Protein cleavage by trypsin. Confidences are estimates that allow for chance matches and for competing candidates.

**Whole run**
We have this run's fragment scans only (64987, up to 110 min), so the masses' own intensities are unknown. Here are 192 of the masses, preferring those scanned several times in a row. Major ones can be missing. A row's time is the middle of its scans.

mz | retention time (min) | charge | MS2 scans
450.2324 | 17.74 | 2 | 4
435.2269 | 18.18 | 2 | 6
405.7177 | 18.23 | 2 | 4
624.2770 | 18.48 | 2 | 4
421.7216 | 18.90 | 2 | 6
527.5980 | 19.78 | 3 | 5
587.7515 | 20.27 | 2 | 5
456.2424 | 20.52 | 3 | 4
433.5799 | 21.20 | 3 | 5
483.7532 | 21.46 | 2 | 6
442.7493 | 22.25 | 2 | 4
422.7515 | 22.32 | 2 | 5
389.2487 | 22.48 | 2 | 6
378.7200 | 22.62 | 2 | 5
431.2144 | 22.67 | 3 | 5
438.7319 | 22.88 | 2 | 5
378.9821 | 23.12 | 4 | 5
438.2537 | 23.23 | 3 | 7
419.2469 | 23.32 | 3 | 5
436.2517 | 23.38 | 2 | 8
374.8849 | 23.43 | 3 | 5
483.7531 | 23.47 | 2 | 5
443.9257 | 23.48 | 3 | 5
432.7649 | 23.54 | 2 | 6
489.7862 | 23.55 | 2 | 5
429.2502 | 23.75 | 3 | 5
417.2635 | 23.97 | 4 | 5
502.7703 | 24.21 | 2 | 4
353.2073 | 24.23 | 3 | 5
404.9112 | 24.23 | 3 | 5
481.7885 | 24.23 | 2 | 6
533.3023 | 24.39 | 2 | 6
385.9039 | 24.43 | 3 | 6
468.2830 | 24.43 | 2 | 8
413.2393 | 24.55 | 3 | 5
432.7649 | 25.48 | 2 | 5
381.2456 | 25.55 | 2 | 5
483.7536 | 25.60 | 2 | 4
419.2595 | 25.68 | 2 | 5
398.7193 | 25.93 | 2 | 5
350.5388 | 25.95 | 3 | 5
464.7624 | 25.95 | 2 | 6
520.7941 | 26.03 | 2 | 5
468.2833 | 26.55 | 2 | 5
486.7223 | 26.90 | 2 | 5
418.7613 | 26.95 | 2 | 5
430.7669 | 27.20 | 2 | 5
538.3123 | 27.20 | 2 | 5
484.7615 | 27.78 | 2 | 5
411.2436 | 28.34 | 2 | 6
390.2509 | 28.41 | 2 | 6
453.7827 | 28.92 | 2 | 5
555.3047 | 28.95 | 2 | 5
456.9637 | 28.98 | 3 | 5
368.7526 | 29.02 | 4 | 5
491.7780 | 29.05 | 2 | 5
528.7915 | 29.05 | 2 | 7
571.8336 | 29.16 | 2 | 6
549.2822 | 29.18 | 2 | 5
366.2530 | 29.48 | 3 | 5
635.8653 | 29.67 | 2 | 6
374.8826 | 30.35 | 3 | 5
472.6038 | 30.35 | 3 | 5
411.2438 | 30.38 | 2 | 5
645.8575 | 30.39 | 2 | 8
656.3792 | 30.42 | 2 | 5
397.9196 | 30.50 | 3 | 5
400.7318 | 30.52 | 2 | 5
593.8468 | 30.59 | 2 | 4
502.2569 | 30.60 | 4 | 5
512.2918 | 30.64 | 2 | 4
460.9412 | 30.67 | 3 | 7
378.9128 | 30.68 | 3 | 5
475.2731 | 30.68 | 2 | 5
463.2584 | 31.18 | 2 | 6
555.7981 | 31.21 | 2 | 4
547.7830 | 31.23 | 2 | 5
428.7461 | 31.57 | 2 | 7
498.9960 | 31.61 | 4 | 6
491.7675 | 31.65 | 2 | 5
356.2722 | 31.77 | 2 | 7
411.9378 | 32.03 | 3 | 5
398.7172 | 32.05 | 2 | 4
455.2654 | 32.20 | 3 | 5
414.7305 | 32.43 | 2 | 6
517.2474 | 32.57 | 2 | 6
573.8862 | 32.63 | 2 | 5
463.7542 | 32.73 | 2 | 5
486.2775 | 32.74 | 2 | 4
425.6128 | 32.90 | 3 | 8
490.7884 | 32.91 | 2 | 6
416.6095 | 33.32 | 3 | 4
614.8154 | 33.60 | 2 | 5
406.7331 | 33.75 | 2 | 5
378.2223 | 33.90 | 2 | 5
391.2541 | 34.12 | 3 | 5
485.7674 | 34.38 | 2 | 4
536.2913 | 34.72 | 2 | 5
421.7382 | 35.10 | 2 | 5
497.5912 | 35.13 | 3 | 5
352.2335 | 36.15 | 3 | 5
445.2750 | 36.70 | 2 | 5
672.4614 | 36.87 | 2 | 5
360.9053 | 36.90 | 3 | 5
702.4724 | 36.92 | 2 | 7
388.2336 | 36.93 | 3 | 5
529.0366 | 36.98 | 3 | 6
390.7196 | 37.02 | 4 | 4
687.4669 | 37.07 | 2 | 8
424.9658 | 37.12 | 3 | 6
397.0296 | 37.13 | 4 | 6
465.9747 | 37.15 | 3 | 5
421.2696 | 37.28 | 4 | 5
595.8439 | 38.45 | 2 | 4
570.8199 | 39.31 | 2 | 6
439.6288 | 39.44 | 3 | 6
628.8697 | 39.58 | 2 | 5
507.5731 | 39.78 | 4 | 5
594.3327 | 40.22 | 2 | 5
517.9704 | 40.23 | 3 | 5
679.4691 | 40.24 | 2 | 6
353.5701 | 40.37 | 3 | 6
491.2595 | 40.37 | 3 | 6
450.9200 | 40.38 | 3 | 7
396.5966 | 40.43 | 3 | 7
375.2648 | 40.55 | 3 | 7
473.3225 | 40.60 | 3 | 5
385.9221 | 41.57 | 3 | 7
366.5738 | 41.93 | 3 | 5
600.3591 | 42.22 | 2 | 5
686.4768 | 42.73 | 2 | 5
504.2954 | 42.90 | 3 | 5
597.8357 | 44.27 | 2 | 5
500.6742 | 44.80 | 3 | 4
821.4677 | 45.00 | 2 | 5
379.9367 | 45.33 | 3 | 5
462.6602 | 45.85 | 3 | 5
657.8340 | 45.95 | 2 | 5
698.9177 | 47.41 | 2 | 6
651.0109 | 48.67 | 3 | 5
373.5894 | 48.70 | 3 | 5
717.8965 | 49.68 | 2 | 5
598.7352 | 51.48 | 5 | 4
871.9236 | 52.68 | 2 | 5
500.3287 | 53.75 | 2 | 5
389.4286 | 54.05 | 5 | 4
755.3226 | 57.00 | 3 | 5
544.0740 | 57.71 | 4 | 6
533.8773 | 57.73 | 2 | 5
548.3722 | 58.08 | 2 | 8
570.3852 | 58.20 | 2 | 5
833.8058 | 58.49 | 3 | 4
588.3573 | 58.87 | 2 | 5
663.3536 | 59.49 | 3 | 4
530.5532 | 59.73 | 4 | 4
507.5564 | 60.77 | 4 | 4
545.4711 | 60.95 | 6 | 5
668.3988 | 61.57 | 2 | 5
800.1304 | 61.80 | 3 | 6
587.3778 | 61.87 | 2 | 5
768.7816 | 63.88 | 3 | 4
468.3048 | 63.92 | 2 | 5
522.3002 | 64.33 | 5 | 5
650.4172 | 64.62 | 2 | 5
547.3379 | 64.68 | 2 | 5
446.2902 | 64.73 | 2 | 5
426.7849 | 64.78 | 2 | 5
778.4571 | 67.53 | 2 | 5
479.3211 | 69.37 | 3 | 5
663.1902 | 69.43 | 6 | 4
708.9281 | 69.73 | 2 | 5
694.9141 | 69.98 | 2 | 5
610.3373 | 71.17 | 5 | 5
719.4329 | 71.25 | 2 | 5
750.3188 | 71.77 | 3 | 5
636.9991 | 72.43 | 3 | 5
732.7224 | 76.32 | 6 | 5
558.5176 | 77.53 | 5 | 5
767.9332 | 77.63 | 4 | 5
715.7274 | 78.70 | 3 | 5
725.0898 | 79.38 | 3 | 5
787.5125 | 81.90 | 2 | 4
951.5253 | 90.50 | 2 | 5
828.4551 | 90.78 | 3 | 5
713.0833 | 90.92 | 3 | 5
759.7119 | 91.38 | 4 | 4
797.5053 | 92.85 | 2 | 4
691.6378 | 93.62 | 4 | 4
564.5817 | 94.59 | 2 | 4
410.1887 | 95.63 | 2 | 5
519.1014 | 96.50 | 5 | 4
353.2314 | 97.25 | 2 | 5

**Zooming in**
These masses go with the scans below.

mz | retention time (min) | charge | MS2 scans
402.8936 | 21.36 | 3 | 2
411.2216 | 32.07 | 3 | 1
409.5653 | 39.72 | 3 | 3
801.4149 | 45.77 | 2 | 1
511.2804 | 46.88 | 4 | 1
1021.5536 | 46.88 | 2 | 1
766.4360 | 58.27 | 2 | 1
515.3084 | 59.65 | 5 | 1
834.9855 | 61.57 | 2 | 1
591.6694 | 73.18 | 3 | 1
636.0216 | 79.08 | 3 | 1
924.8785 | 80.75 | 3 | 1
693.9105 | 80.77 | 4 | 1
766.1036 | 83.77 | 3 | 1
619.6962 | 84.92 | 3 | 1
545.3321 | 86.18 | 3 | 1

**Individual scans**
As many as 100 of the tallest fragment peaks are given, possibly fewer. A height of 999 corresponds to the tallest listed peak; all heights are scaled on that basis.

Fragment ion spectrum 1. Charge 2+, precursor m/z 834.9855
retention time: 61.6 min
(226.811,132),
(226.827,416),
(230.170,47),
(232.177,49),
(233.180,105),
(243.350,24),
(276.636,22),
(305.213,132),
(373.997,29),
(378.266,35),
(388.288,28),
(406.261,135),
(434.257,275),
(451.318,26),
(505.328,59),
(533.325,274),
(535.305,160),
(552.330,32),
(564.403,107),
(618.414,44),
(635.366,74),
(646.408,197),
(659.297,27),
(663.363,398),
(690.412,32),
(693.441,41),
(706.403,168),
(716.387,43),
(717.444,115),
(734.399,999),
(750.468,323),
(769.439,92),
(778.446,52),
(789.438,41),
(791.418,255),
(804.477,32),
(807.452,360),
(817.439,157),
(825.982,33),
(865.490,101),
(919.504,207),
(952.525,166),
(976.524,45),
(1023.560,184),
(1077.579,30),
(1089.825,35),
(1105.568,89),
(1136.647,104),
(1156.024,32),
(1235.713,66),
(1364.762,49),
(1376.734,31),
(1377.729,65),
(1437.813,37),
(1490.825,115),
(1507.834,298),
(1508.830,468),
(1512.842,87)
Putative peptide: [+304.2071]-EVIASN[+0.9840]GEK[+304.2071]L [almost certain, 99%]
Ion assignments: 564.403 [y2], 693.441 [y3], 750.468 [y4], 865.490 [y5], 952.525 [y6], 1023.560 [y7], 1136.647 [y8], 1235.713 [y9], 434.257 [b1], 533.325 [b2], 646.408 [b3], 717.444 [b4], 804.477 [b5], 919.504 [b6], 976.524 [b7], 1105.568 [b8], 769.439 [b9^2], 406.261 [a1], 505.328 [a2], 618.414 [a3], 1077.579 [a8], 825.982 [precursor-H2O^2], 734.399 [internal N[+0.9840]GEK[+304.2071]], 305.213 [intact tag]

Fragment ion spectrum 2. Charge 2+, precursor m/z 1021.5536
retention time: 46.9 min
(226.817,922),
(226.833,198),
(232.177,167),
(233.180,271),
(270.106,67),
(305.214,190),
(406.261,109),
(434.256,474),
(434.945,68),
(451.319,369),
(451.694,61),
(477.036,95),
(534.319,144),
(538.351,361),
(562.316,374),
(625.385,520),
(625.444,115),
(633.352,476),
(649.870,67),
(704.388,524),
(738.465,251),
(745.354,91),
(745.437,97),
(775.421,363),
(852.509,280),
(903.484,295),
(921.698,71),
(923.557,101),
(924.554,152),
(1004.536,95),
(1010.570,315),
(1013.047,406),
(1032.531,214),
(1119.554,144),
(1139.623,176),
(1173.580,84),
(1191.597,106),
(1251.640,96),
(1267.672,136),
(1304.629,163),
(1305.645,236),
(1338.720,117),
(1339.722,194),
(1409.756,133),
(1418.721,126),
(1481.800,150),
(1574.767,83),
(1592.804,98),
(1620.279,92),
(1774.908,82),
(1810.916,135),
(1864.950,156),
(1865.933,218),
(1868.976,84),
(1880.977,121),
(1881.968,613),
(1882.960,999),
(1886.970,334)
Putative peptide: [+304.2071]-EQAAAQESANLSSK[+304.2071] [almost certain, 99%]
Ion assignments: 451.319 [y1], 538.351 [y2], 625.385 [y3], 738.465 [y4], 852.509 [y5], 923.557 [y6], 1010.570 [y7], 1139.623 [y8], 1267.672 [y9], 1338.720 [y10], 1409.756 [y11], 434.256 [b1], 562.316 [b2], 633.352 [b3], 704.388 [b4], 775.421 [b5], 903.484 [b6], 1032.531 [b7], 1119.554 [b8], 1304.629 [b10], 1173.580 [b9-NH3], 1574.767 [b13-NH3], 406.261 [a1], 534.319 [a2], 1004.536 [a7], 1013.047 [precursor-NH3^2], 305.214 [intact tag]

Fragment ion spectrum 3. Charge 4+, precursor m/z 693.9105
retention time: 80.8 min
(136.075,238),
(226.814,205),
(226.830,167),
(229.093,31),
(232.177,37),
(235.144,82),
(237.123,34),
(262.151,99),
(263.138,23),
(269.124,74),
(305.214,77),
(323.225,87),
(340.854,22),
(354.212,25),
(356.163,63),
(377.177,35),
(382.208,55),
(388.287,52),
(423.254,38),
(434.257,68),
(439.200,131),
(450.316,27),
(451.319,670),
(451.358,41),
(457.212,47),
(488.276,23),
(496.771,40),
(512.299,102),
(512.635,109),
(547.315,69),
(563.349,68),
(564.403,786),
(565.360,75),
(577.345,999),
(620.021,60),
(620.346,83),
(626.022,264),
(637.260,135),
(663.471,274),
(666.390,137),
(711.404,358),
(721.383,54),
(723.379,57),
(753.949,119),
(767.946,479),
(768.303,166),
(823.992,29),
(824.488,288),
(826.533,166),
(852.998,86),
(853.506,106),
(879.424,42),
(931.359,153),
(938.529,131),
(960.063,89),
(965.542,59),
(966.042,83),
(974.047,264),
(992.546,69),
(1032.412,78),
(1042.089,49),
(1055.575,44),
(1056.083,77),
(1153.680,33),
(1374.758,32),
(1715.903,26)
Putative peptide: [+304.2071]-EWTK[+304.2071]PGNLIGNGAYVLK[+304.2071] [almost certain, 99%]
Ion assignments: 451.319 [y1], 564.403 [y2], 663.471 [y3], 826.533 [y4], 434.257 [b1], 721.383 [b3], 1153.680 [b4], 577.345 [b4^2], 711.404 [b7^2], 767.946 [b8^2], 824.488 [b9^2], 852.998 [b10^2], 938.529 [b12^2], 974.047 [b13^2], 1055.575 [b14^2], 965.542 [b13-NH3^2], 229.093 [internal GNG], 235.144 [internal YV-CO], 263.138 [internal YV], 269.124 [internal PGN], 382.208 [internal PGNL], 136.075 [immonium Y], 305.214 [intact tag], 853.506 [b10^2 isotope], 966.042 [b13-NH3^2 isotope], 1056.083 [b14^2 isotope]

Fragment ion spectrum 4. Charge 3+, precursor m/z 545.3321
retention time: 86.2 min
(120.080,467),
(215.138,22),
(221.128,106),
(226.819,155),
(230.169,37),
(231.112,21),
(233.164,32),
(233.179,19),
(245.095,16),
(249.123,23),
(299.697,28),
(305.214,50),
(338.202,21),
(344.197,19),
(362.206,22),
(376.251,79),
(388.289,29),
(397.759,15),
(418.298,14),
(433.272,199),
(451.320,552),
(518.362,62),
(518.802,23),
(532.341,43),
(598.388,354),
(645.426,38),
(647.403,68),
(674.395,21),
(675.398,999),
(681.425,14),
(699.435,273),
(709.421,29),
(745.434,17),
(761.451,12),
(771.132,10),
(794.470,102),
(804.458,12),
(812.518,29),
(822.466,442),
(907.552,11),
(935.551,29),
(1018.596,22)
Putative peptide: [+304.2071]-AGIEFLTFK[+304.2071] [almost certain, 99%]
Ion assignments: 451.320 [y1], 598.388 [y2], 299.697 [y2^2], 699.435 [y3], 812.518 [y4], 376.251 [b1], 433.272 [b2], 675.398 [b4], 822.466 [b5], 935.551 [b6], 681.425 [y3-H2O], 397.759 [y4-H2O^2], 804.458 [b5-H2O], 1018.596 [b7-H2O], 518.362 [a3], 647.403 [a4], 794.470 [a5], 907.552 [a6], 215.138 [internal LT], 221.128 [internal TF-CO], 231.112 [internal TF-H2O], 249.123 [internal TF], 344.197 [internal FLT-H2O], 362.206 [internal FLT], 120.080 [immonium F], 305.214 [intact tag]

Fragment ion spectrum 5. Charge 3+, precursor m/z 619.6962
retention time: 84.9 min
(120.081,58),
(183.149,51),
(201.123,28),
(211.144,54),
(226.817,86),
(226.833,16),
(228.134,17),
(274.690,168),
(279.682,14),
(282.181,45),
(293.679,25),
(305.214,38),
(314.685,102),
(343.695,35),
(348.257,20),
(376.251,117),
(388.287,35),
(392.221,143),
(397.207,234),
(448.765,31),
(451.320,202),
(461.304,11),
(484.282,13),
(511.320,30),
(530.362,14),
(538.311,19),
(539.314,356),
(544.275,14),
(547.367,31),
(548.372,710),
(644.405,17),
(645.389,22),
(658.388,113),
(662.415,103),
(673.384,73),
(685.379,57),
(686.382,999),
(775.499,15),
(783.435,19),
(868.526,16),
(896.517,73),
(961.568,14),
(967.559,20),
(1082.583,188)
Putative peptide: [+304.2071]-AYFPLADLNPK[+304.2071] [almost certain, 99%]
Ion assignments: 451.320 [y1], 548.372 [y2], 274.690 [y2^2], 662.415 [y3], 775.499 [y4], 961.568 [y6], 376.251 [b1], 539.314 [b2], 686.382 [b3], 783.435 [b4], 896.517 [b5], 967.559 [b6], 1082.583 [b7], 530.362 [y2-H2O], 644.405 [y3-H2O], 645.389 [y3-NH3], 348.257 [a1], 511.320 [a2], 658.388 [a3], 868.526 [a5], 183.149 [internal PL-CO], 211.144 [internal PL], 228.134 [internal LN], 282.181 [internal PLA], 397.207 [internal PLAD], 120.081 [immonium F], 305.214 [intact tag]

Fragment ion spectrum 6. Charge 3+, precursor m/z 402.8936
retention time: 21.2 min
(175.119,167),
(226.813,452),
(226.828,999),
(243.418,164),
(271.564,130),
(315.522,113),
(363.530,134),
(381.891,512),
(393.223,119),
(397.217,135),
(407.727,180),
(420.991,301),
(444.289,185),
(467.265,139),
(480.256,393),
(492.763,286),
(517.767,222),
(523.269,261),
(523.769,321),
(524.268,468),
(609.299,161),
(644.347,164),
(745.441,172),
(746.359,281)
Putative peptide: [+304.2071]-RHESFAR [highly likely, 95%]
Ion assignments: 175.119 [y1], 393.223 [y3], 480.256 [y4], 609.299 [y5], 746.359 [y6], 407.727 [b4^2], 397.217 [precursor-NH3^3]

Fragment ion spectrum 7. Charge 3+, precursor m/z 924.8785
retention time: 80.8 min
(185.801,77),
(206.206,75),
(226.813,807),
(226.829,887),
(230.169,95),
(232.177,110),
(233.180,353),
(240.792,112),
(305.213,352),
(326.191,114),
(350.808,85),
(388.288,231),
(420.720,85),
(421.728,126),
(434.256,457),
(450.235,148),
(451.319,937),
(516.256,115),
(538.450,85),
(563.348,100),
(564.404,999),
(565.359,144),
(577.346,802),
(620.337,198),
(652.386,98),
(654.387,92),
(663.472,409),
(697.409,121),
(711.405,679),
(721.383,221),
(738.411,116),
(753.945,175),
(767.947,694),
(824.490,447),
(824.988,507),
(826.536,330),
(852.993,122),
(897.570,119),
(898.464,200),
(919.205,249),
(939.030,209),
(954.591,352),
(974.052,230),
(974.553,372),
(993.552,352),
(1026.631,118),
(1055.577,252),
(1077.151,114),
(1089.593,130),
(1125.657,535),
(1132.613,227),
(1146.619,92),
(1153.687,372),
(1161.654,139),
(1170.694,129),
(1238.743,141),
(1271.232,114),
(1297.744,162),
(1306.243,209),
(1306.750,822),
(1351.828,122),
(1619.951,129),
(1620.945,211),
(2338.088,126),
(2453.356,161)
The same neutral mass as scan 3, at another charge and at about the same time. Shared peaks include scan 3's b9^2, b10^2, b13^2, b14^2, y1, y2, y3 and y4.
Putative peptide: [+304.2071]-EWTK[+304.2071]PGNLIGNGAYVLK[+304.2071] [almost certain, 99%]
Ion assignments: 451.319 [y1], 564.404 [y2], 663.472 [y3], 826.536 [y4], 897.570 [y5], 954.591 [y6], 1125.657 [y8], 1238.743 [y9], 1351.828 [y10], 1619.951 [y13], 1026.631 [y14^2], 1077.151 [y15^2], 434.256 [b1], 620.337 [b2], 721.383 [b3], 1153.687 [b4], 577.346 [b4^2], 654.387 [b6^2], 711.405 [b7^2], 767.947 [b8^2], 824.490 [b9^2], 852.993 [b10^2], 974.052 [b13^2], 1055.577 [b14^2], 1161.654 [b16^2], 919.205 [precursor-NH3^3], 305.213 [intact tag], 824.988 [b9^2 isotope], 974.553 [b13^2 isotope], 1620.945 [y13 isotope]

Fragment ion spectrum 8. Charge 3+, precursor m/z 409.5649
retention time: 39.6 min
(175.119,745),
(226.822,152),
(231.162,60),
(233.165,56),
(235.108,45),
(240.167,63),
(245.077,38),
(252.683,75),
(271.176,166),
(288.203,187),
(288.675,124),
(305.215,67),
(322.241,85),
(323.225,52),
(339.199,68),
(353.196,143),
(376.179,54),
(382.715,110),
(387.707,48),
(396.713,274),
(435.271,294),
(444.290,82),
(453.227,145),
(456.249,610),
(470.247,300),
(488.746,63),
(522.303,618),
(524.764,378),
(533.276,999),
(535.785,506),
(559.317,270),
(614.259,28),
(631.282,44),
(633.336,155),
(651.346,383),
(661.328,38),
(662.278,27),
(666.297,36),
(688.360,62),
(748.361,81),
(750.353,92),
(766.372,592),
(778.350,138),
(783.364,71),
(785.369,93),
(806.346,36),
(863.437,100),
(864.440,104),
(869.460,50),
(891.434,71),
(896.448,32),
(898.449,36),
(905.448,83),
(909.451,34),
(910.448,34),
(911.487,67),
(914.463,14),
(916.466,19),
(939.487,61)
Putative peptide: [+304.2071]-RDESFIR [almost certain, 99%]
Ion assignments: 175.119 [y1], 288.203 [y2], 435.271 [y3], 522.303 [y4], 651.346 [y5], 766.372 [y6], 231.162 [b1^2], 288.675 [b2^2], 353.196 [b3^2], 396.713 [b4^2], 939.487 [b5], 470.247 [b5^2], 271.176 [y2-NH3], 633.336 [y5-H2O], 748.361 [y6-H2O], 559.317 [b2-NH3], 688.360 [b3-NH3], 387.707 [b4-H2O^2], 911.487 [a5], 235.108 [internal SF], 245.077 [internal DE], 305.215 [intact tag]

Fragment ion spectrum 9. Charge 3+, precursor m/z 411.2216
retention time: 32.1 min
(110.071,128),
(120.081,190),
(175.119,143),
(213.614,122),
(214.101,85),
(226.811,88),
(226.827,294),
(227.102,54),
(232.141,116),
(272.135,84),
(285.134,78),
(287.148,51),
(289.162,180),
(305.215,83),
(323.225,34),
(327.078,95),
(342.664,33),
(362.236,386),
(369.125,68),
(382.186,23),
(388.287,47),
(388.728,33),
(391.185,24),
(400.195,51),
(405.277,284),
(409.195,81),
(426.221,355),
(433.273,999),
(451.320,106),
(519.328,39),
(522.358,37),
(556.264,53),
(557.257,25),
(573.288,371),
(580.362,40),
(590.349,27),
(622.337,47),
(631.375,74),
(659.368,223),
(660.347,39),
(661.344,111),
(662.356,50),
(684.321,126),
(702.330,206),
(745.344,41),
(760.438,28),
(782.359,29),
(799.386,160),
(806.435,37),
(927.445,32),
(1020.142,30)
Putative peptide: not identified

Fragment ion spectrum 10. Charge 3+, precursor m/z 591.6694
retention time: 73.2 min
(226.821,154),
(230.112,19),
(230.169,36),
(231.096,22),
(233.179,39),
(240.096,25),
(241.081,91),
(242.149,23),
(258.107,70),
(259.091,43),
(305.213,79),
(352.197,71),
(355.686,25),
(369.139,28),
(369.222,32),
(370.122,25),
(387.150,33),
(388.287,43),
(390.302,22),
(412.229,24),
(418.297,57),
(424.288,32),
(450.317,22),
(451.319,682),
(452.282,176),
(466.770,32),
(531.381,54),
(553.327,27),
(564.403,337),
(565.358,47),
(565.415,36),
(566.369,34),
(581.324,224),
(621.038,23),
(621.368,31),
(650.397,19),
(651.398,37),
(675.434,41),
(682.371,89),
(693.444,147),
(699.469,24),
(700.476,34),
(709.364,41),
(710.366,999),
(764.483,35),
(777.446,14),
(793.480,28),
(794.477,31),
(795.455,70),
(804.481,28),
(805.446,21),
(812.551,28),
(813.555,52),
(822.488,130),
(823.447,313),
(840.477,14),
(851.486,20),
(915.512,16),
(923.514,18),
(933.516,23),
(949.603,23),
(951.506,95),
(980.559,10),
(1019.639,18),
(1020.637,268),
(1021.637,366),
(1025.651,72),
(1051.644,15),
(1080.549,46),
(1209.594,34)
Putative peptide: [+304.2071]-FEEIQEEIK[+304.2071] [almost certain, 99%]
Ion assignments: 451.319 [y1], 564.403 [y2], 693.444 [y3], 822.488 [y4], 452.282 [b1], 581.324 [b2], 710.366 [b3], 823.447 [b4], 951.506 [b5], 1080.549 [b6], 1209.594 [b7], 675.434 [y3-H2O], 804.481 [y4-H2O], 466.770 [y5-H2O^2], 805.446 [b4-H2O], 424.288 [a1], 553.327 [a2], 682.371 [a3], 795.455 [a4], 923.514 [a5], 230.112 [internal QE-CO], 231.096 [internal EE-CO], 240.096 [internal QE-H2O], 241.081 [internal EE-H2O], 242.149 [internal IQ], 258.107 [internal QE], 259.091 [internal EE], 369.139 [internal QEE-H2O], 387.150 [internal QEE], 305.213 [intact tag]
Likely also present: [+304.2071]-ILPALPPR/2 at m/z 590.89, with 369.222 [y3], 531.381 [b2], 650.397 [y6], 699.469 [b4], 812.551 [b5]

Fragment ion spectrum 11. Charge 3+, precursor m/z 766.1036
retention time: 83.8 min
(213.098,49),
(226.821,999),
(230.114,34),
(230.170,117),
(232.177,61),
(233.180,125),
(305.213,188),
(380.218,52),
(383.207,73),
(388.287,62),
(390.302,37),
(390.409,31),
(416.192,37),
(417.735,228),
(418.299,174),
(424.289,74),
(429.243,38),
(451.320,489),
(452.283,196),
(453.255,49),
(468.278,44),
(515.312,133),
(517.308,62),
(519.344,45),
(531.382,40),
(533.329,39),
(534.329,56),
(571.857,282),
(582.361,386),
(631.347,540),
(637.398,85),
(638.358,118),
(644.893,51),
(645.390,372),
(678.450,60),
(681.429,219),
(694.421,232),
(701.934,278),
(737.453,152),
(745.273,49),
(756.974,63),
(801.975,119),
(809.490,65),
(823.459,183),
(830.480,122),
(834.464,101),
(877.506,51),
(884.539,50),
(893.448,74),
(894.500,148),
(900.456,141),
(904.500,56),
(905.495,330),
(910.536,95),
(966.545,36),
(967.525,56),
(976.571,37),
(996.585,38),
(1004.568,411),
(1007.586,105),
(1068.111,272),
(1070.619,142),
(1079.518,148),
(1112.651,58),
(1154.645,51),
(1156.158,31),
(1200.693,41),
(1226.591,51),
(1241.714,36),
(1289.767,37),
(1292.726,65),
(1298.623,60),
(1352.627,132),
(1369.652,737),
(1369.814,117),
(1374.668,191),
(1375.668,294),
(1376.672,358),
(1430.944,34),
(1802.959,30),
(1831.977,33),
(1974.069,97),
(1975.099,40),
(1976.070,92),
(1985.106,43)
Putative peptide: [+304.2071]-LTGSNGAVPVWTQVMK[+304.2071] [almost certain, 99%]
Ion assignments: 451.320 [y1], 582.361 [y2], 681.429 [y3], 809.490 [y4], 910.536 [y5], 1292.726 [y8], 418.299 [b1], 519.344 [b2], 834.464 [b6], 905.495 [b7], 1004.568 [b8], 1200.693 [b10], 638.358 [y8-NH3^2], 645.390 [b4-H2O], 390.302 [a1], 877.506 [a7], 976.571 [a8], 383.207 [internal PVW], 416.192 [internal WTQ], 305.213 [intact tag]
Likely also present: [+304.2071]-YK[+304.2071]ELFLAEGWK[+304.2071]/3 at m/z 766.12, with 637.398 [y2], 694.421 [y3], 823.459 [y4], 894.500 [y5], 1007.586 [y6], 1154.645 [y7], 1289.767 [b5]

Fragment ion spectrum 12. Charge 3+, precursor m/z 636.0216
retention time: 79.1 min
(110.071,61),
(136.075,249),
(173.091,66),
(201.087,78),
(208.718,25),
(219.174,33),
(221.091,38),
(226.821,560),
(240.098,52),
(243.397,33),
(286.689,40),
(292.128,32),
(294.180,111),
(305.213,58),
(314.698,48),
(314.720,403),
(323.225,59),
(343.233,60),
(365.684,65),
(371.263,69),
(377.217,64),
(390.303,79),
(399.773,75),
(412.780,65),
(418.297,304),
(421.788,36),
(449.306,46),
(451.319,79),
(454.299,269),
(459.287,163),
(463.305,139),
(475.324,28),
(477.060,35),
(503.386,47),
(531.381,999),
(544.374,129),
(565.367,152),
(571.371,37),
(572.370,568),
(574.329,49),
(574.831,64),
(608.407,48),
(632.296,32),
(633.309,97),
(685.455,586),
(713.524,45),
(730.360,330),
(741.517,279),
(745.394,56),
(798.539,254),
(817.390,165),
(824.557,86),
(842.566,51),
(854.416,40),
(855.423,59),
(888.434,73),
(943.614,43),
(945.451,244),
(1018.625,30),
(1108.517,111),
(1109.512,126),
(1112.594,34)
Putative peptide: [+304.2071]-PGIILYGASPSGQWR [almost certain, 99%]
Ion assignments: 633.309 [y5], 730.360 [y6], 365.684 [y6^2], 817.390 [y7], 888.434 [y8], 945.451 [y9], 1108.517 [y10], 459.287 [b2], 572.370 [b3], 685.455 [b4], 798.539 [b5], 1018.625 [b7], 544.374 [a3], 292.128 [internal YGA], 136.075 [immonium Y], 305.213 [intact tag], 1109.512 [y10 isotope]

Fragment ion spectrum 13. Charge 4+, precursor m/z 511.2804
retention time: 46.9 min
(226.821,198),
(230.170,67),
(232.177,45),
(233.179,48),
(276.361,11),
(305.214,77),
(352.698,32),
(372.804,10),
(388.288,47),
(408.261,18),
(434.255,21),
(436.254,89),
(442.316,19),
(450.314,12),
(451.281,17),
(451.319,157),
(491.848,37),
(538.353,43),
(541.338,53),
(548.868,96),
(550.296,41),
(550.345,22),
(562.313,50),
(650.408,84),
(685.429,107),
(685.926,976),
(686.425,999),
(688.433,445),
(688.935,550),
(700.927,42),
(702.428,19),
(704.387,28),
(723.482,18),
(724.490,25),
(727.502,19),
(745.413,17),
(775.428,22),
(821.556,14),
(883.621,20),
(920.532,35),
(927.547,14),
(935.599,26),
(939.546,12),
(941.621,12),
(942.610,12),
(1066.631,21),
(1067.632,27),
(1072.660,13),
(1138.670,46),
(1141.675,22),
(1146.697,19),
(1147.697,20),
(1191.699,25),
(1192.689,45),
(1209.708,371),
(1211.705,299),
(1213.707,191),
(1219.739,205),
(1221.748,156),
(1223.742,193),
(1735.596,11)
The same neutral mass as scan 2, in a different charge state and at about the same time. Shared peaks include scan 2's b1, b2, b4, b5, y1 and y2.
Putative peptide: [+304.2071]-EQAAAQESANLSSK[+304.2071] [highly likely, 90%]
Ion assignments: 451.319 [y1], 538.353 [y2], 434.255 [b1], 562.313 [b2], 704.387 [b4], 775.428 [b5], 305.214 [intact tag]

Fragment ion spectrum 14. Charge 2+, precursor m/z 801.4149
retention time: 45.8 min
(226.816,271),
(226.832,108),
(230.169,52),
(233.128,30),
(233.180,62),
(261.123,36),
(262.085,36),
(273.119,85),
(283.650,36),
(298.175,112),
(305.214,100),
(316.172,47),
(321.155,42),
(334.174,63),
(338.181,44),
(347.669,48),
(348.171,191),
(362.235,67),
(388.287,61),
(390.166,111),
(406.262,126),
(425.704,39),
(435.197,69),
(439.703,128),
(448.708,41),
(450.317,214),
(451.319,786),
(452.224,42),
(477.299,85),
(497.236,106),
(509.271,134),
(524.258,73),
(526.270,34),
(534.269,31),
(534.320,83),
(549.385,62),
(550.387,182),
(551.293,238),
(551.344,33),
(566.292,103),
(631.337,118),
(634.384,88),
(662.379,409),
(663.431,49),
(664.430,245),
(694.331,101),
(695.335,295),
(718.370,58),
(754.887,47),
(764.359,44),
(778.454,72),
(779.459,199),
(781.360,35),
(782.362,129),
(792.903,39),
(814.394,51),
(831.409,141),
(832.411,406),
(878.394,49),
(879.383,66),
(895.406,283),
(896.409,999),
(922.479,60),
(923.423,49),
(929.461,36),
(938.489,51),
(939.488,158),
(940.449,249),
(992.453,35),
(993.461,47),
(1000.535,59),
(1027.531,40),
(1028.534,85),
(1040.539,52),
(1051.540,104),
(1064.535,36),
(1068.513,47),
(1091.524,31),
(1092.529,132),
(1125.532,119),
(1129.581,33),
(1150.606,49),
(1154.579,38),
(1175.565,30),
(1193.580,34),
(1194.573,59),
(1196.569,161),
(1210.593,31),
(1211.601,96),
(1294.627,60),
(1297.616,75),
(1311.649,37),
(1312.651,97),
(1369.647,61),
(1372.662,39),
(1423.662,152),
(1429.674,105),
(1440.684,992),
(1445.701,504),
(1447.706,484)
Putative peptide: [+304.2071]-TAGQPYEVNYR [almost certain, 99%]
Ion assignments: 338.181 [y2], 452.224 [y3], 551.293 [y4], 940.449 [y7], 1068.513 [y8], 1125.532 [y9], 1196.569 [y10], 406.262 [b1], 477.299 [b2], 534.320 [b3], 662.379 [b4], 1051.540 [b7], 1150.606 [b8], 321.155 [y2-NH3], 435.197 [y3-NH3], 534.269 [y4-NH3], 923.423 [y7-NH3], 634.384 [a4], 792.903 [precursor-NH3^2], 305.214 [intact tag]

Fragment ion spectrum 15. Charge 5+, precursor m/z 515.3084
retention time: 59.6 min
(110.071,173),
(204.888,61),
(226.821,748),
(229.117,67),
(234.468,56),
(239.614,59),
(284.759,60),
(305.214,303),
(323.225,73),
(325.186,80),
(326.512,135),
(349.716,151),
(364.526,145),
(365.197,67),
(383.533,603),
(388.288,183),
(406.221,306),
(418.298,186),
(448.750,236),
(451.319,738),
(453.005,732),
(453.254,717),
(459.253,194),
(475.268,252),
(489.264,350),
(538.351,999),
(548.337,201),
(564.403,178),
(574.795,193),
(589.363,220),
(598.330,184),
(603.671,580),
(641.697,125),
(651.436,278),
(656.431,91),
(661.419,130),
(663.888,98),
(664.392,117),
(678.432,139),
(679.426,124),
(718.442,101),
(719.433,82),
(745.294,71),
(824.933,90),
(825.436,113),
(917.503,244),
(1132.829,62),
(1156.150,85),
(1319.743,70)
Putative peptide: [+304.2071]-LGGGHGGHNGLK[+304.2071]DIISK[+304.2071] [almost certain, 98%]
Ion assignments: 451.319 [y1], 538.351 [y2], 651.436 [y3], 656.431 [y6^2], 418.298 [b1], 589.363 [b4], 489.264 [b8^2], 326.512 [b8^3], 364.526 [b9^3], 574.795 [b10^2], 383.533 [b10^3], 603.671 [b13^3], 229.117 [internal DI], 548.337 [internal K[+304.2071]D], 661.419 [internal LK[+304.2071]D], 718.442 [internal GLK[+304.2071]D], 110.071 [immonium H], 305.214 [intact tag]

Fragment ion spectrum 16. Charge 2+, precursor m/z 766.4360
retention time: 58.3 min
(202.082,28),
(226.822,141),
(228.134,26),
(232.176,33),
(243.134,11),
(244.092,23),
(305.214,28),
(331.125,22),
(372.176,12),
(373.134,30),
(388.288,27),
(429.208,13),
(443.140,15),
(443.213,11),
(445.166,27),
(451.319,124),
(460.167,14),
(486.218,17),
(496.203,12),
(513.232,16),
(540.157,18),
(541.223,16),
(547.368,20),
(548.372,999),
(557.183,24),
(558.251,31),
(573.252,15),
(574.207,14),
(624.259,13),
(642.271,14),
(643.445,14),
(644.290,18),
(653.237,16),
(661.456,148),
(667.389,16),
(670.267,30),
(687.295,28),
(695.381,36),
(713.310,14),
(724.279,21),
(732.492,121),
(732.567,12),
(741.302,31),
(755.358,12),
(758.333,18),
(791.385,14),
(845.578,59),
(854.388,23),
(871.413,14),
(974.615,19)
Putative peptide: INSNEELALPK[+304.2071] [almost certain, 99%]
Ion assignments: 451.319 [y1], 548.372 [y2], 661.456 [y3], 732.492 [y4], 845.578 [y5], 974.615 [y6], 228.134 [b2], 429.208 [b4], 558.251 [b5], 687.295 [b6], 871.413 [b8], 643.445 [y3-H2O], 541.223 [b5-NH3], 670.267 [b6-NH3], 854.388 [b8-NH3], 202.082 [internal NS], 243.134 [internal EL], 244.092 [internal NE], 331.125 [internal SNE], 372.176 [internal EEL], 373.134 [internal NEE], 443.213 [internal EELA], 445.166 [internal NSNE], 460.167 [internal SNEE], 486.218 [internal NEEL], 305.214 [intact tag]

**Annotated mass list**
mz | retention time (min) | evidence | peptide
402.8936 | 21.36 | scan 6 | [+304.2071]-RHESFAR
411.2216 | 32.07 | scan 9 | no label
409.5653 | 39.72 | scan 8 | [+304.2071]-RDESFIR
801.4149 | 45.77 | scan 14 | [+304.2071]-TAGQPYEVNYR
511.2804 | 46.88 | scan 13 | [+304.2071]-EQAAAQESANLSSK[+304.2071]
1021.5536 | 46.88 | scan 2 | [+304.2071]-EQAAAQESANLSSK[+304.2071]
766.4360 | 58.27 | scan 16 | INSNEELALPK[+304.2071]
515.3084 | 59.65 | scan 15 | [+304.2071]-LGGGHGGHNGLK[+304.2071]DIISK[+304.2071]
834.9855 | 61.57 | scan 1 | [+304.2071]-EVIASN[+0.9840]GEK[+304.2071]L
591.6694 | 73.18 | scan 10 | [+304.2071]-FEEIQEEIK[+304.2071]
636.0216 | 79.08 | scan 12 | [+304.2071]-PGIILYGASPSGQWR
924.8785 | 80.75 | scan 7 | [+304.2071]-EWTK[+304.2071]PGNLIGNGAYVLK[+304.2071]
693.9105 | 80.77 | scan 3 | [+304.2071]-EWTK[+304.2071]PGNLIGNGAYVLK[+304.2071]
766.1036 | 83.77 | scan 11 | [+304.2071]-LTGSNGAVPVWTQVMK[+304.2071]
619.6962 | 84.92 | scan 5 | [+304.2071]-AYFPLADLNPK[+304.2071]
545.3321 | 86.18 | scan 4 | [+304.2071]-AGIEFLTFK[+304.2071]